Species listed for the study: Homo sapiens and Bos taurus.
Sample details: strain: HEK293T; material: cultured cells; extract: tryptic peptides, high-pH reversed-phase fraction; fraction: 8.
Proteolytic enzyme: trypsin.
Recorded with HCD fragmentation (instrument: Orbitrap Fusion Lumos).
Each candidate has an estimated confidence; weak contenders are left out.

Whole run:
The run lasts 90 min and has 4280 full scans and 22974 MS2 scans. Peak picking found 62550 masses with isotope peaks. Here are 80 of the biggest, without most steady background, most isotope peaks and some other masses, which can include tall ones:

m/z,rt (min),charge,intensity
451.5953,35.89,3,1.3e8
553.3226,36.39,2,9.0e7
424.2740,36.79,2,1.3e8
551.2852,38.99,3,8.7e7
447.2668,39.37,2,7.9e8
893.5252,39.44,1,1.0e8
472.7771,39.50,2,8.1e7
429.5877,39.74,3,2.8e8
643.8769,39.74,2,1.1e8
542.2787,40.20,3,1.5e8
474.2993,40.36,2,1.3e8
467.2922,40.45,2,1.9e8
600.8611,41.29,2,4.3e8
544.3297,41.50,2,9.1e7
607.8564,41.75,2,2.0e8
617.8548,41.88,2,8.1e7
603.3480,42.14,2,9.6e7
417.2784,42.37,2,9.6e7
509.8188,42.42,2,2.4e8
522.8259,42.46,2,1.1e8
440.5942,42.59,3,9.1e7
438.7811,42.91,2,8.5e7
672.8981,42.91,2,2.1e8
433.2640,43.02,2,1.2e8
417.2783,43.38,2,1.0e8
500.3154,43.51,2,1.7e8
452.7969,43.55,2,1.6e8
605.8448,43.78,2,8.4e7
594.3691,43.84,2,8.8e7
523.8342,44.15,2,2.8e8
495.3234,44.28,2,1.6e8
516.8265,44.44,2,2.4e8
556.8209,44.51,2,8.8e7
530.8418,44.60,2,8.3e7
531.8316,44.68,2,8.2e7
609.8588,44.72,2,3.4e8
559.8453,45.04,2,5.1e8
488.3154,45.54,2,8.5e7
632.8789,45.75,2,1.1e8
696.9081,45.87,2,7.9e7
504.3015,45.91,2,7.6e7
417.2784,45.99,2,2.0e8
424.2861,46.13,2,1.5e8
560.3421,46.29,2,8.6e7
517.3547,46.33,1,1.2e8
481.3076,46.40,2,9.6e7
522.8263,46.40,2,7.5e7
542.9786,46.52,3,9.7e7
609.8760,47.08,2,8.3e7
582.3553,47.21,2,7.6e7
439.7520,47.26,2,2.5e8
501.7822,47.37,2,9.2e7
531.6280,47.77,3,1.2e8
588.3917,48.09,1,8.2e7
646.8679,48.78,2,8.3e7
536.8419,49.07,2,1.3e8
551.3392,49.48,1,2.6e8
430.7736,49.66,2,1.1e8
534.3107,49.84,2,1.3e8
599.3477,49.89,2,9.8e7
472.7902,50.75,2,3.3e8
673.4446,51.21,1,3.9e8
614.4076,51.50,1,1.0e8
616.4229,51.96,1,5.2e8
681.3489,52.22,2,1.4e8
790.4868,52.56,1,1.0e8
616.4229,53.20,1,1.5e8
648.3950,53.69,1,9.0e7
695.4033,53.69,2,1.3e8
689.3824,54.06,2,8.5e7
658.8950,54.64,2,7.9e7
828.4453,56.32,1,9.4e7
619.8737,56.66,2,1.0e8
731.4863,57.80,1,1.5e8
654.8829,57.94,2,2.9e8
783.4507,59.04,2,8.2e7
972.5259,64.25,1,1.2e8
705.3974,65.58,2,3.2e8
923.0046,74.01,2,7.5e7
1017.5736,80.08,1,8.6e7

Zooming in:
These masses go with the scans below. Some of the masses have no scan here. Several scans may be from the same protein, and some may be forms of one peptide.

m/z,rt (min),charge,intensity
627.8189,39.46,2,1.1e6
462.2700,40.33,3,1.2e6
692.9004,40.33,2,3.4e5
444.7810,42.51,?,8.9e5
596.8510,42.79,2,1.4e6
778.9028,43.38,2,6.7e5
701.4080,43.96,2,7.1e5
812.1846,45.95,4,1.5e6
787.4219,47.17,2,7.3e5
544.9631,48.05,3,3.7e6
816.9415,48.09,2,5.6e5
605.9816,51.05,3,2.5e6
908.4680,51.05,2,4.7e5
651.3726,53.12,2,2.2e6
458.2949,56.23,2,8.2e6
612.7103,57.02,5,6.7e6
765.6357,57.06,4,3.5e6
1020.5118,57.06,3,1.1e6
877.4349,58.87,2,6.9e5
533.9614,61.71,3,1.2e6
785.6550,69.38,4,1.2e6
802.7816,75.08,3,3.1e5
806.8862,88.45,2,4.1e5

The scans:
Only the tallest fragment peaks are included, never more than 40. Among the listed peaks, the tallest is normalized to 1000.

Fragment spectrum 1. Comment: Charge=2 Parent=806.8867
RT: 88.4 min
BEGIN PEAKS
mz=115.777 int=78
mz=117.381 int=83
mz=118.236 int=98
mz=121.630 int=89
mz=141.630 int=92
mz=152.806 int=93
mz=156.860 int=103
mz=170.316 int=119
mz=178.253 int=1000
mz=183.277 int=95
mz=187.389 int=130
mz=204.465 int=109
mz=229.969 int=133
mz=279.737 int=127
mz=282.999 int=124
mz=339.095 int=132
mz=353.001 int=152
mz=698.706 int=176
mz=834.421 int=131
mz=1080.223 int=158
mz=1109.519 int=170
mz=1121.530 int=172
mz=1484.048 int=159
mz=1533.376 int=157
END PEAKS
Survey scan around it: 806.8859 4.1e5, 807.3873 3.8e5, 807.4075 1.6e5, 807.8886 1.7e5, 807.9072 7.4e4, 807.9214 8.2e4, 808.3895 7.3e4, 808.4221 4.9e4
Fragment ions: nothing assigned
Peptide call: not identified

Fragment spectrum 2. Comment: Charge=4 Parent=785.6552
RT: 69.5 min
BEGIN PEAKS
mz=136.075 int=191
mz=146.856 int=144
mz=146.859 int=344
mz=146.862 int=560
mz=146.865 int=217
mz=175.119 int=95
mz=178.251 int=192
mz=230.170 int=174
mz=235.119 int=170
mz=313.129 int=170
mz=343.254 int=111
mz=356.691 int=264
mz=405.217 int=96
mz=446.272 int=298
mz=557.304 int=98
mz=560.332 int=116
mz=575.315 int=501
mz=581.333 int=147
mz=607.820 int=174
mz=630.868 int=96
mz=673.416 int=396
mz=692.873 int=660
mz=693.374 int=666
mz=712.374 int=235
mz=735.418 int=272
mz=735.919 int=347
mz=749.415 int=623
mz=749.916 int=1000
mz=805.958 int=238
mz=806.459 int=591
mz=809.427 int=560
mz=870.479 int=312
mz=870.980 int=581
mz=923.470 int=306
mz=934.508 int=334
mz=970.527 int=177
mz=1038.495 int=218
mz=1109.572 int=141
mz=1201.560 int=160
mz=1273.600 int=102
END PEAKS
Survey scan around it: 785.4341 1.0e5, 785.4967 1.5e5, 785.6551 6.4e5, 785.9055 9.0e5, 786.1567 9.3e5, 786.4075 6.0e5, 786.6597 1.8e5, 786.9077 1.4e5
Fragment ions:
  175.119 y1 +R
  446.272 y4 +ALS
  575.315 y5 +E
  712.374 y6 +H
  356.691 y6 2+
  809.427 y7 +P
  405.217 y7 2+
  923.470 y8 +N
  1038.495 y9 +D
  1201.560 y10 +Y
  343.254 b1 +(tmt)-L
  607.820 b8 2+
  692.873 b10 2+ +LG
  749.415 b11 2+ +L
  805.958 b12 2+ +I
  870.479 b13 2+ +E
  934.508 b14 2+ +Q
  557.304 y5-H2O
  235.119 int PH
  136.075 Imm-Y
  230.170 whole tag
  693.374 b10 2+ M+1
  749.916 b11 2+ M+1
  870.980 b13 2+ M+1
Peptide call: (tmt)-LNQSQREELGLIEQAYDNPHEALSR, firm
Protein: Pre-mRNA-processing-splicing factor 8 (PRPF8, Q6P2Q9)

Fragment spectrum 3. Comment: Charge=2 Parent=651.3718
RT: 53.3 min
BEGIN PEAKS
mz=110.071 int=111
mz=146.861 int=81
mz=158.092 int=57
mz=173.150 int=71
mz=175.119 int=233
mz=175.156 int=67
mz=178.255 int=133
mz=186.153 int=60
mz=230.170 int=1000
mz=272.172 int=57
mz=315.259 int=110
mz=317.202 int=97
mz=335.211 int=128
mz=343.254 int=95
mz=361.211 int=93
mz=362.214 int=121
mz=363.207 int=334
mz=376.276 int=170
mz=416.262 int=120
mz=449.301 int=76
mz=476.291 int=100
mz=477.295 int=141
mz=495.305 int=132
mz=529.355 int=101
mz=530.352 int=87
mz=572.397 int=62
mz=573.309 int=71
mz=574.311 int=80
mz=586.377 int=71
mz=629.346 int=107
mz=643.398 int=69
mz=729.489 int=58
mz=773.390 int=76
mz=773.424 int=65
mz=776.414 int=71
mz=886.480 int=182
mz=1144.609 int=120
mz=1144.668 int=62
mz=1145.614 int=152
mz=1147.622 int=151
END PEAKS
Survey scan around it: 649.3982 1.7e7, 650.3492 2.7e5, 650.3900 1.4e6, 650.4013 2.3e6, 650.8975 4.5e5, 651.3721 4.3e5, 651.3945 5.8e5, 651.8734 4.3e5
Fragment ions:
  175.119 y1 +R
  773.390 y7
  317.202 b1 +(tmt)-S
  529.355 b3 +VL
  586.377 b4 +G
  643.398 b5 +G
  886.480 b7 +QD
  158.092 y1-NH3
  230.170 whole tag
Peptide call: (tmt)-SVLGGQDQLR, firm
Protein: WD repeat-containing protein 18 (WDR18, Q9BV38)

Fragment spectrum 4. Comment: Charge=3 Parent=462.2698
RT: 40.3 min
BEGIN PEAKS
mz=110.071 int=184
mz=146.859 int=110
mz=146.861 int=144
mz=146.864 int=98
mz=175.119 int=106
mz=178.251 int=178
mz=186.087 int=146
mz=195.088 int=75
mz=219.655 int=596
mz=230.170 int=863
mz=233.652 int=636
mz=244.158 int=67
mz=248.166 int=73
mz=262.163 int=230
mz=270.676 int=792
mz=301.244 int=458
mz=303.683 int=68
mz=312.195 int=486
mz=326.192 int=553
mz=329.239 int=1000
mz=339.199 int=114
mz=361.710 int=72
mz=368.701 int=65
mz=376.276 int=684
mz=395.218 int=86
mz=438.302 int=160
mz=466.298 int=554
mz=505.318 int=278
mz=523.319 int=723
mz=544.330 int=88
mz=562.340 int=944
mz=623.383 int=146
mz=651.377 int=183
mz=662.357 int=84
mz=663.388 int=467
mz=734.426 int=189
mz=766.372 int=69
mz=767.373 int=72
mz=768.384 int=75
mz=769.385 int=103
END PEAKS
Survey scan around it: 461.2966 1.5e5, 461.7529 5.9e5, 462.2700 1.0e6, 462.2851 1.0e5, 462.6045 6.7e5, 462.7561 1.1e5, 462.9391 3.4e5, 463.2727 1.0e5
Fragment ions:
  376.276 y1 +K(tmt)
  505.318 y2 +E
  562.340 y3 +G
  663.388 y4 +T
  734.426 y5 +A
  329.239 b1 +(tmt)-V
  466.298 b2 +H
  233.652 b2 2+
  523.319 b3 +G
  262.163 b3 2+
  651.377 b4 +Q
  326.192 b4 2+
  361.710 b5 2+ +A
  244.158 y2-H2O 2+
  544.330 y3-H2O
  301.244 a1
  438.302 a2
  623.383 a4
  186.087 int GQ
  195.088 int HG
  110.071 Imm-H
  230.170 whole tag
Peptide call: (tmt)-VHGQATGEK(tmt), firm
Protein: Leucine--tRNA ligase, mitochondrial (LARS2, Q15031)

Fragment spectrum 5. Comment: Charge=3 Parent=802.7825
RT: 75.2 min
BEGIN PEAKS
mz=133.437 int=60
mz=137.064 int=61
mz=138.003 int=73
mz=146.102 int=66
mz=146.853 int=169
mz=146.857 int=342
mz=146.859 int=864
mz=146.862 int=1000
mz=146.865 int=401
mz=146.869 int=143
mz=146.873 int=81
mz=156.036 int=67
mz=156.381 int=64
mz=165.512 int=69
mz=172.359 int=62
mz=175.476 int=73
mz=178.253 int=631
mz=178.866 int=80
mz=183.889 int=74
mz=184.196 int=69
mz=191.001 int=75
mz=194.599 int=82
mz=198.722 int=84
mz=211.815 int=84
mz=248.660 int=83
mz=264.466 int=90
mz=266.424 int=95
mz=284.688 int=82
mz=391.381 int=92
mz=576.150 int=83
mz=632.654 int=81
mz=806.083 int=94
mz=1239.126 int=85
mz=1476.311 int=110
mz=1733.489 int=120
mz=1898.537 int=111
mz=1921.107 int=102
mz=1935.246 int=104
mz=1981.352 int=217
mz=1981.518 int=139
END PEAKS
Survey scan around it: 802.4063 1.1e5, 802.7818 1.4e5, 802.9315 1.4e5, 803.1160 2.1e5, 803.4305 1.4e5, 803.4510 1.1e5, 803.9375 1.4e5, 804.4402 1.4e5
Fragment ions: nothing assigned
Peptide call: no confident match

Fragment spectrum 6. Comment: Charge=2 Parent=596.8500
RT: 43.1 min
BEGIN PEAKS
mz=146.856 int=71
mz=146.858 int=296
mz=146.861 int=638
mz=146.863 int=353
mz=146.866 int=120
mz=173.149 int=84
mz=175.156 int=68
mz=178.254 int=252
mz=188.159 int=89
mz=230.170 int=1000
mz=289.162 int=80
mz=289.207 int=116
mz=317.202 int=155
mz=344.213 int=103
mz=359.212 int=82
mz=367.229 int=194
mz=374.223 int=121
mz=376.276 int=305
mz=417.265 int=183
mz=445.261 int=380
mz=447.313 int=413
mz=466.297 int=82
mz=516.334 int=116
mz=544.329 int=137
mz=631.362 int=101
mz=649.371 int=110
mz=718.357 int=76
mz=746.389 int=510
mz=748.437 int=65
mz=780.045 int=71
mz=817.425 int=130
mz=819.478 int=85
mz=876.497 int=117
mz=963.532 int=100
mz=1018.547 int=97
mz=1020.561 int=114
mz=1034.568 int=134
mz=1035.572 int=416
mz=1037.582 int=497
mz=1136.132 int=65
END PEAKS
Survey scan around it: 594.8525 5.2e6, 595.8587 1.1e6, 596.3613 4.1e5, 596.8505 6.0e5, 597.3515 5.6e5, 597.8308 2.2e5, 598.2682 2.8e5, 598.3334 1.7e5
Fragment ions:
  376.276 y1 +K(tmt)
  447.313 y2 +A
  649.371 y4 +SD
  748.437 y5 +V
  819.478 y6 +A
  876.497 y7 +G
  317.202 b1 +(tmt)-S
  374.223 b2 +G
  445.261 b3 +A
  544.329 b4 +V
  631.362 b5 +S
  746.389 b6 +D
  817.425 b7 +A
  289.207 a1
  417.265 a3
  516.334 a4
  230.170 whole tag
Peptide call: (tmt)-SGAVSDAK(tmt), firm
Protein: Transformation/transcription domain-associated protein (TRRAP, Q9Y4A5)

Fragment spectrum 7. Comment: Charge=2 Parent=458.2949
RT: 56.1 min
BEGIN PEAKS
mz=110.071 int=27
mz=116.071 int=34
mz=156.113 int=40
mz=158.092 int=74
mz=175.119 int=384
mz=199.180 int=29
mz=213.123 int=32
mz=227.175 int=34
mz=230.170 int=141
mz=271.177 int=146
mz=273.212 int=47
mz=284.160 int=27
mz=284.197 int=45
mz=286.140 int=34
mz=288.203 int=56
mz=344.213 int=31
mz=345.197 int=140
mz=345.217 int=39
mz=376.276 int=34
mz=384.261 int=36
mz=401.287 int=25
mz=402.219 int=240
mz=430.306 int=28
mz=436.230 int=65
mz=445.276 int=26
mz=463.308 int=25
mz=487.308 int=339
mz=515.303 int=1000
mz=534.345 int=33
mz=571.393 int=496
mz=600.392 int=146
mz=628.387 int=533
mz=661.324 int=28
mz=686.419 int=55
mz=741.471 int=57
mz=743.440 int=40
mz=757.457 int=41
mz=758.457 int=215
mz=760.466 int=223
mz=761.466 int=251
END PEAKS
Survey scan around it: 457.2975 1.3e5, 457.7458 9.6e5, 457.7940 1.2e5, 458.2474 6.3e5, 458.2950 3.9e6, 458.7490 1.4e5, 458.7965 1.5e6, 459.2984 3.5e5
Fragment ions: nothing assigned
Peptide call: not identified

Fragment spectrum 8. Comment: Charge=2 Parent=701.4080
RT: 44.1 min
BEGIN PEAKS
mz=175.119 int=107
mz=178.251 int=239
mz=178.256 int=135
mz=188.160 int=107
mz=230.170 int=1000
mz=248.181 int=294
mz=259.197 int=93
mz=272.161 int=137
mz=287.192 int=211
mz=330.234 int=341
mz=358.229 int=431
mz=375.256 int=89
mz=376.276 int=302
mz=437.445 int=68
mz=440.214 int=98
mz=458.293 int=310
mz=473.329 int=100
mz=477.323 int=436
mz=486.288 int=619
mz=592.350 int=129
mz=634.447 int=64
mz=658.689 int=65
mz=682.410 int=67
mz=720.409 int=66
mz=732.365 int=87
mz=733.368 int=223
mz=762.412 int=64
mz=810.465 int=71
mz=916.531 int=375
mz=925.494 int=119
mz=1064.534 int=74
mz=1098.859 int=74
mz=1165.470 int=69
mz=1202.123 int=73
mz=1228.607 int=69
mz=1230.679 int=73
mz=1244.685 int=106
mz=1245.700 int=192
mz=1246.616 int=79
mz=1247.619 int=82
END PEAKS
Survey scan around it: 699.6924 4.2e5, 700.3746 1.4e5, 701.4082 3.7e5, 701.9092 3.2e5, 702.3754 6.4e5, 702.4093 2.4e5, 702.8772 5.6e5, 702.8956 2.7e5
Fragment ions:
  376.276 y1 +K(tmt)
  477.323 y2 +T
  592.350 y3 +D
  720.409 y4 +Q
  916.531 y6 +PV
  287.192 b1 +(tmt)-G
  358.229 b2 +A
  486.288 b3 +Q
  682.410 b5 +PV
  810.465 b6 +Q
  925.494 b7 +D
  259.197 a1
  330.234 a2
  458.293 a3
  440.214 int PVQD
  230.170 whole tag
Peptide call: (tmt)-GAQPVQDTK(tmt), firm
Protein: Rab9 effector protein with kelch motifs (RABEPK, Q7Z6M1)

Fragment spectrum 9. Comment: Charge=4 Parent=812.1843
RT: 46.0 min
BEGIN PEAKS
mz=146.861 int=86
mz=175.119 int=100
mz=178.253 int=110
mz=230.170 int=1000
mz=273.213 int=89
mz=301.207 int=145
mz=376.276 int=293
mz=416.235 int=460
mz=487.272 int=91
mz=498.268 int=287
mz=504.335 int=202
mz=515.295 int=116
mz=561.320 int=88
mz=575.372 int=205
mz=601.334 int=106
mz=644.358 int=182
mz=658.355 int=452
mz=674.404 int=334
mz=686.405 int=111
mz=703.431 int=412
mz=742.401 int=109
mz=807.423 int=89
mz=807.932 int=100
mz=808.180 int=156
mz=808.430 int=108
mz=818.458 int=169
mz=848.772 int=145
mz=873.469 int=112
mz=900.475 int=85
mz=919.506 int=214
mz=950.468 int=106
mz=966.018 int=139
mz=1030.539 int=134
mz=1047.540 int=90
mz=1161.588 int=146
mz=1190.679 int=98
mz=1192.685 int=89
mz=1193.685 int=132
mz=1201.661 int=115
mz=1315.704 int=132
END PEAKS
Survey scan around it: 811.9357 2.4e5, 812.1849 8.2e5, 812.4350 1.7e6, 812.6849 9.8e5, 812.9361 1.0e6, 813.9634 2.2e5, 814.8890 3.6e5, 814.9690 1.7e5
Fragment ions:
  376.276 y1 +K(tmt)
  504.335 y2 +Q
  575.372 y3 +A
  703.431 y4 +Q
  818.458 y5 +D
  919.506 y6 +T
  674.404 y8 2+ +AK(tmt)
  966.018 y14 2+
  301.207 b1 +(tmt)-A
  416.235 b2 +D
  487.272 b3 +A
  1201.661 b8
  601.334 b8 2+
  1315.704 b9 +N
  658.355 b9 2+
  742.401 b11 2+ +PA
  686.405 y4-NH3
  273.213 a1
  807.932 parent-NH3 4+
  230.170 whole tag
  808.180 parent-NH3 4+ M+1
  808.430 parent-NH3 4+ M+2
Peptide call: (tmt)-ADAGK(tmt)EGNNPAENGDAK(tmt)TDQAQK(tmt), firm
Protein: Non-histone chromosomal protein HMG-17 (HMGN2, P05204)

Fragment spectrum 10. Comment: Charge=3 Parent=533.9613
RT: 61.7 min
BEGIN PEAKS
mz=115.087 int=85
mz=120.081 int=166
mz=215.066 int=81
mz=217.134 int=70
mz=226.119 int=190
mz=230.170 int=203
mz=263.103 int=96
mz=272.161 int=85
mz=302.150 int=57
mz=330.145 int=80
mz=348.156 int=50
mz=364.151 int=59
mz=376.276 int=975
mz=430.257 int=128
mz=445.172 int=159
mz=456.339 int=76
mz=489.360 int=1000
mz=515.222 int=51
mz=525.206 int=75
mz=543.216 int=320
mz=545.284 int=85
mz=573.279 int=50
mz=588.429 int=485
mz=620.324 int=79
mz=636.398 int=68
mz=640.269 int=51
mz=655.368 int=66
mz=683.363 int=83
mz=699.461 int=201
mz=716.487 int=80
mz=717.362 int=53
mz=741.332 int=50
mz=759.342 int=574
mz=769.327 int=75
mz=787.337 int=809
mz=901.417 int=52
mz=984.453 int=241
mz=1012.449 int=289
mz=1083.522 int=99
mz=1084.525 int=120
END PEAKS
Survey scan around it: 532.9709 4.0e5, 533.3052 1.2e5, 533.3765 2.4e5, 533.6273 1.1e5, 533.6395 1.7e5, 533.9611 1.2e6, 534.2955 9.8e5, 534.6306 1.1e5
Fragment ions: nothing assigned
Peptide call: none found

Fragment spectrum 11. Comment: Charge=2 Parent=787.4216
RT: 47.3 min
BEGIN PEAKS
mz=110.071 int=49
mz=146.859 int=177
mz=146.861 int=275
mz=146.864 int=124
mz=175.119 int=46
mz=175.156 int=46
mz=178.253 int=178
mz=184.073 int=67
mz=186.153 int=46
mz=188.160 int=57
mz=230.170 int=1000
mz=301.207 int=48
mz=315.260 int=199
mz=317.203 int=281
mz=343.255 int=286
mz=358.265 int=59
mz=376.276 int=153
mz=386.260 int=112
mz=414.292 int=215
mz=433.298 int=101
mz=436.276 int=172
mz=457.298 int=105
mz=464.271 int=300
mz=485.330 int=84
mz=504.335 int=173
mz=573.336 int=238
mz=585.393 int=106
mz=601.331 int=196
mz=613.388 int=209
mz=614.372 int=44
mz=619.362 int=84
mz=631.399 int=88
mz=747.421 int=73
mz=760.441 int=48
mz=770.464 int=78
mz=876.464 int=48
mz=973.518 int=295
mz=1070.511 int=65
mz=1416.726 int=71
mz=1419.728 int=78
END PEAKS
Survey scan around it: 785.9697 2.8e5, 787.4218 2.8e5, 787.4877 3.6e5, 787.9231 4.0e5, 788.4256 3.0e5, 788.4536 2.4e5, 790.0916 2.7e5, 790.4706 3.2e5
Fragment ions:
  376.276 y1 +K(tmt)
  433.298 y2 +G
  504.335 y3 +A
  619.362 y4 +D
  747.421 y5 +Q
  876.464 y6 +E
  973.518 y7 +P
  317.203 b1 +(tmt)-S
  464.271 b2 +F
  601.331 b3 +H
  1070.511 b7
  358.265 y1-H2O
  436.276 a2
  573.336 a3
  110.071 Imm-H
  230.170 whole tag
Peptide call: (tmt)-SFHPEQDAGK(tmt), firm
Protein: WD repeat-containing protein 18 (WDR18, Q9BV38)

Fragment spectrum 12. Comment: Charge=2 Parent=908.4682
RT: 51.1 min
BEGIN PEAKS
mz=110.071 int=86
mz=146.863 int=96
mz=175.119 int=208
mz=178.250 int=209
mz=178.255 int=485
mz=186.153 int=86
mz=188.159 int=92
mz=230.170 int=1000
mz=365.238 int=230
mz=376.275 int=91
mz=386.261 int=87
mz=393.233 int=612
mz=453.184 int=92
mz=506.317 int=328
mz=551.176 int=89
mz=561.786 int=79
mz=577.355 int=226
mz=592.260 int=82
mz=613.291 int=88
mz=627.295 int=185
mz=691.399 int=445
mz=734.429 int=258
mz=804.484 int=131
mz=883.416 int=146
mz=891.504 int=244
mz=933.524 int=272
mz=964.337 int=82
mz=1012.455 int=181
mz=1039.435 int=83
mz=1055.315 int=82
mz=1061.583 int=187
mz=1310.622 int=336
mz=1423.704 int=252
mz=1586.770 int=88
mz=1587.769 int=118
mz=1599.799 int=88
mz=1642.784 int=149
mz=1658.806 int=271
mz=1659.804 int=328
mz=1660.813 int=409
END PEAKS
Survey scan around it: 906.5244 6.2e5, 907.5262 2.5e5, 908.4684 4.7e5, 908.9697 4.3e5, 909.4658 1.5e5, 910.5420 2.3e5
Fragment ions:
  175.119 y1 +R
  627.295 y6
  883.416 y8 +QQ
  1012.455 y9 +E
  1310.622 y12 +ANI
  1423.704 y13 +L
  393.233 b1 +(tmt)-Y
  506.317 b2 +L
  577.355 b3 +A
  691.399 b4 +N
  804.484 b5 +I
  933.524 b6 +E
  1061.583 b7 +Q
  365.238 a1
  110.071 Imm-H
  230.170 whole tag
Peptide call: (tmt)-YLANIEQQHGNSGR, firm
Protein: Nuclear pore complex protein Nup50 (NUP50, Q9UKX7)

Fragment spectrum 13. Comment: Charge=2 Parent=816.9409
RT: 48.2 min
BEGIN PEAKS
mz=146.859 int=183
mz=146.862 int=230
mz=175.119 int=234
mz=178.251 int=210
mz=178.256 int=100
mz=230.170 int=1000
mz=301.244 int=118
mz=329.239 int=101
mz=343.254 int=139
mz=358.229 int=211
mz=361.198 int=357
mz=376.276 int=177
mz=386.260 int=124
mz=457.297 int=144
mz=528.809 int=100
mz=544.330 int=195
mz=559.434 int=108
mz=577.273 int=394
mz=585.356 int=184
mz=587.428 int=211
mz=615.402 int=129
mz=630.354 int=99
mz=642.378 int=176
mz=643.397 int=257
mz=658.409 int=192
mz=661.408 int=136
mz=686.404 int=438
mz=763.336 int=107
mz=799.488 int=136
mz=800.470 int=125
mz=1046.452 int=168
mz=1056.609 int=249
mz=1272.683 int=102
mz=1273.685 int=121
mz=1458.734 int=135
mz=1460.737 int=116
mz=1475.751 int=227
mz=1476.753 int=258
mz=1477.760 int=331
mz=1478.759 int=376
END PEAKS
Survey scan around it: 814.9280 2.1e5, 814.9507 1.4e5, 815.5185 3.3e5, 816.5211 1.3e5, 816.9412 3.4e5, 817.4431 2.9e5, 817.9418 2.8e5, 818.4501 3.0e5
Fragment ions:
  175.119 y1 +R
  361.198 y2 +W
  577.273 y4 +SE
  763.336 y6 +AD
  1046.452 y9 +GPE
  587.428 b1 +(tmt)-K(tmt)
  1056.609 b6
  528.809 b6 2+
  1272.683 b8 +SE
  559.434 a1
  230.170 whole tag
  1273.685 b8 M+1
Peptide call: (tmt)-K(tmt)GPEADSEWR, good
Protein: Eukaryotic translation initiation factor 3 subunit A (EIF3A, Q14152)

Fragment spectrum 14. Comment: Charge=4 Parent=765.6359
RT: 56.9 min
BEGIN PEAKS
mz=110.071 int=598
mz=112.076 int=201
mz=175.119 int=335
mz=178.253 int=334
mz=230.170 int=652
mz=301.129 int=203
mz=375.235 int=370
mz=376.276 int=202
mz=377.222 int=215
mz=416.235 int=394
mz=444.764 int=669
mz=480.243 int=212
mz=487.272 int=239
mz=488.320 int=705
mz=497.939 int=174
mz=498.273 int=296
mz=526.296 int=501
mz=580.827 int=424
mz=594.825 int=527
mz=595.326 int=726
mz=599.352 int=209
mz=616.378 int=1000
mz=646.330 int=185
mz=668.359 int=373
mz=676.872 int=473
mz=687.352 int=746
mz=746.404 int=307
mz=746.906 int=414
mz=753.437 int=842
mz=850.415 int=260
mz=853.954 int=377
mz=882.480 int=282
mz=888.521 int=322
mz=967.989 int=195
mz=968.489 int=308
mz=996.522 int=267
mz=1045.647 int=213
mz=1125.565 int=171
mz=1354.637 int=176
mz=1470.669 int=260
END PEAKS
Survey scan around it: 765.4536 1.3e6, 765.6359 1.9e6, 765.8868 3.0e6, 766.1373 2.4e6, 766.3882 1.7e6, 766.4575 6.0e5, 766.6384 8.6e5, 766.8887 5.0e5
Fragment ions:
  175.119 y1 +R
  375.235 y3 +SL
  488.320 y4 +L
  616.378 y5 +Q
  753.437 y6 +H
  377.222 y6 2+
  882.480 y7 +E
  996.522 y8 +N
  1125.565 y9 +E
  1354.637 y11 +ND
  416.235 b2 +(tmt)-AD
  746.404 b8 2+
  497.939 b8 3+
  967.989 b12 2+
  599.352 y5-NH3
  301.129 int YH
  110.071 Imm-H
  230.170 whole tag
  498.273 b8 3+ M+1
  746.906 b8 2+ M+1
  968.489 b12 2+ M+1
Peptide call: (tmt)-ADRDYHFK(tmt)VDNDENEHQLSLR, firm
Protein: Nucleophosmin (NPM1, Q3T160, Bos taurus)

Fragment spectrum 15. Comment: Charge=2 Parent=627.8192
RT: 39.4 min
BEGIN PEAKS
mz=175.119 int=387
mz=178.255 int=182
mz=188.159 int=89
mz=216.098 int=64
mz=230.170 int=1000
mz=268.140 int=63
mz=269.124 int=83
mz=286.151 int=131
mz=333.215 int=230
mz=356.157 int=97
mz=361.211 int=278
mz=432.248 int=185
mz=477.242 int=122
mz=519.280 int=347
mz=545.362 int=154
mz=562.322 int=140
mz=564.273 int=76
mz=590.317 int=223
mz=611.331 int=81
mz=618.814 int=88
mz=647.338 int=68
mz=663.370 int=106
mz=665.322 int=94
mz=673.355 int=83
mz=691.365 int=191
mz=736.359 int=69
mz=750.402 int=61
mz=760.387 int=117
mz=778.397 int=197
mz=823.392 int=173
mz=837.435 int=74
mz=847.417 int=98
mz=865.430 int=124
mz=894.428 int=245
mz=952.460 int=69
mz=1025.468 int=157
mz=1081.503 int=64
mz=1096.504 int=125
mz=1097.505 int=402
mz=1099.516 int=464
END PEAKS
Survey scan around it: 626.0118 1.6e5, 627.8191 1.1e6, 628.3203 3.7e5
Fragment ions:
  175.119 y1 +R
  477.242 y4 +SSQ
  564.273 y5 +S
  665.322 y6 +T
  736.359 y7 +A
  823.392 y8 +S
  894.428 y9 +A
  361.211 b1 +(tmt)-M
  432.248 b2 +A
  519.280 b3 +S
  590.317 b4 +A
  691.365 b5 +T
  778.397 b6 +S
  865.430 b7 +S
  952.460 b8 +S
  286.151 y2-NH3
  673.355 b5-H2O
  760.387 b6-H2O
  847.417 b7-H2O
  333.215 a1
  562.322 a4
  663.370 a5
  750.402 a6
  837.435 a7
  618.814 parent-H2O 2+
  216.098 int SQ
  230.170 whole tag
Peptide call: (tmt)-MASATSSSQR, firm
Protein: E3 ubiquitin-protein ligase UHRF1 (UHRF1, Q96T88)

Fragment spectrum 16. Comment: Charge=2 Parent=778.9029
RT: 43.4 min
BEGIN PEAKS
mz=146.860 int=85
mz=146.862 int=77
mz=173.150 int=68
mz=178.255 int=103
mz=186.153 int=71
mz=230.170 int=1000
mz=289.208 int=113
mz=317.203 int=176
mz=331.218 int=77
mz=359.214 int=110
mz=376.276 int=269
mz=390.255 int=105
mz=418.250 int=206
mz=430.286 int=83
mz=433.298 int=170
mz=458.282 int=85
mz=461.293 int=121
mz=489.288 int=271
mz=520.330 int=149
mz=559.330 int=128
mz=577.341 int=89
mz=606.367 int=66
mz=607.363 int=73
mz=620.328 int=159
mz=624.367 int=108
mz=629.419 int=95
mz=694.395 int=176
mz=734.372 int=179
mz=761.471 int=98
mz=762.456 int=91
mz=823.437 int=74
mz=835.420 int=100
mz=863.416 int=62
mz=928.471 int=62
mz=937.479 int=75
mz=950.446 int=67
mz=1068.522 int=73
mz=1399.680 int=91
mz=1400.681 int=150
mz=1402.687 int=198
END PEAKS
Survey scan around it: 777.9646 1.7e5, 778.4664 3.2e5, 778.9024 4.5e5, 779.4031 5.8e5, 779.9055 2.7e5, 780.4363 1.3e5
Fragment ions:
  376.276 y1 +K(tmt)
  433.298 y2 +G
  520.330 y3 +S
  607.363 y4 +S
  694.395 y5 +S
  823.437 y6 +E
  937.479 y7 +N
  1068.522 y8 +M
  317.203 b1 +(tmt)-S
  418.250 b2 +T
  489.288 b3 +A
  620.328 b4 +M
  734.372 b5 +N
  863.416 b6 +E
  950.446 b7 +S
  289.208 a1
  390.255 a2
  461.293 a3
  835.420 a6
  230.170 whole tag
Peptide call: (tmt)-STAMNESSSGK(tmt), firm
Protein: Replication termination factor 2 (RTF2, Q9BY42)

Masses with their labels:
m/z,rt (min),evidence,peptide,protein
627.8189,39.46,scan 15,(tmt)-MASATSSSQR,UHRF1
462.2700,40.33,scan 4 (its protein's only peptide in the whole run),(tmt)-VHGQATGEK(tmt),LARS2 (rests on one peptide)
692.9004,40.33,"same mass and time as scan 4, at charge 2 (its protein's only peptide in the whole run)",(tmt)-VHGQATGEK(tmt),LARS2 (rests on one peptide)
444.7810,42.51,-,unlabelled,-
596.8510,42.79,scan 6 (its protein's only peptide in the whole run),(tmt)-SGAVSDAK(tmt),TRRAP (rests on one peptide)
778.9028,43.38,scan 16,(tmt)-STAMNESSSGK(tmt),RTF2
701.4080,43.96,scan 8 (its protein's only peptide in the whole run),(tmt)-GAQPVQDTK(tmt),RABEPK (rests on one peptide)
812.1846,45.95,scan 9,(tmt)-ADAGK(tmt)EGNNPAENGDAK(tmt)TDQAQK(tmt),HMGN2
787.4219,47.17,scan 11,(tmt)-SFHPEQDAGK(tmt),WDR18
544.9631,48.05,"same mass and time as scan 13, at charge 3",(tmt)-K(tmt)GPEADSEWR,EIF3A
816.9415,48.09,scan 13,(tmt)-K(tmt)GPEADSEWR,EIF3A
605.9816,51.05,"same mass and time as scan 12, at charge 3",(tmt)-YLANIEQQHGNSGR,NUP50
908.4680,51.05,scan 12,(tmt)-YLANIEQQHGNSGR,NUP50
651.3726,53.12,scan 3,(tmt)-SVLGGQDQLR,WDR18
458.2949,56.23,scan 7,unlabelled,-
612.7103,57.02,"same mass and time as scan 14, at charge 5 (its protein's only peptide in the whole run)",(tmt)-ADRDYHFK(tmt)VDNDENEHQLSLR,NPM1 (rests on one peptide)
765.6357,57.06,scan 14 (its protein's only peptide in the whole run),(tmt)-ADRDYHFK(tmt)VDNDENEHQLSLR,NPM1 (rests on one peptide)
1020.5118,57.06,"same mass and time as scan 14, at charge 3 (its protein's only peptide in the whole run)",(tmt)-ADRDYHFK(tmt)VDNDENEHQLSLR,NPM1 (rests on one peptide)
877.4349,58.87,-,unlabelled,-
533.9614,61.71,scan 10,unlabelled,-
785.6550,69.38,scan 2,(tmt)-LNQSQREELGLIEQAYDNPHEALSR,PRPF8
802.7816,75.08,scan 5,unlabelled,-
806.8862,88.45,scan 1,unlabelled,-

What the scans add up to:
- Scans 3 and 11: 2 peptides of WD repeat-containing protein 18 (WDR18, Q9BV38). These scans cover residues 254-263 and 390-399 of its 432 residues.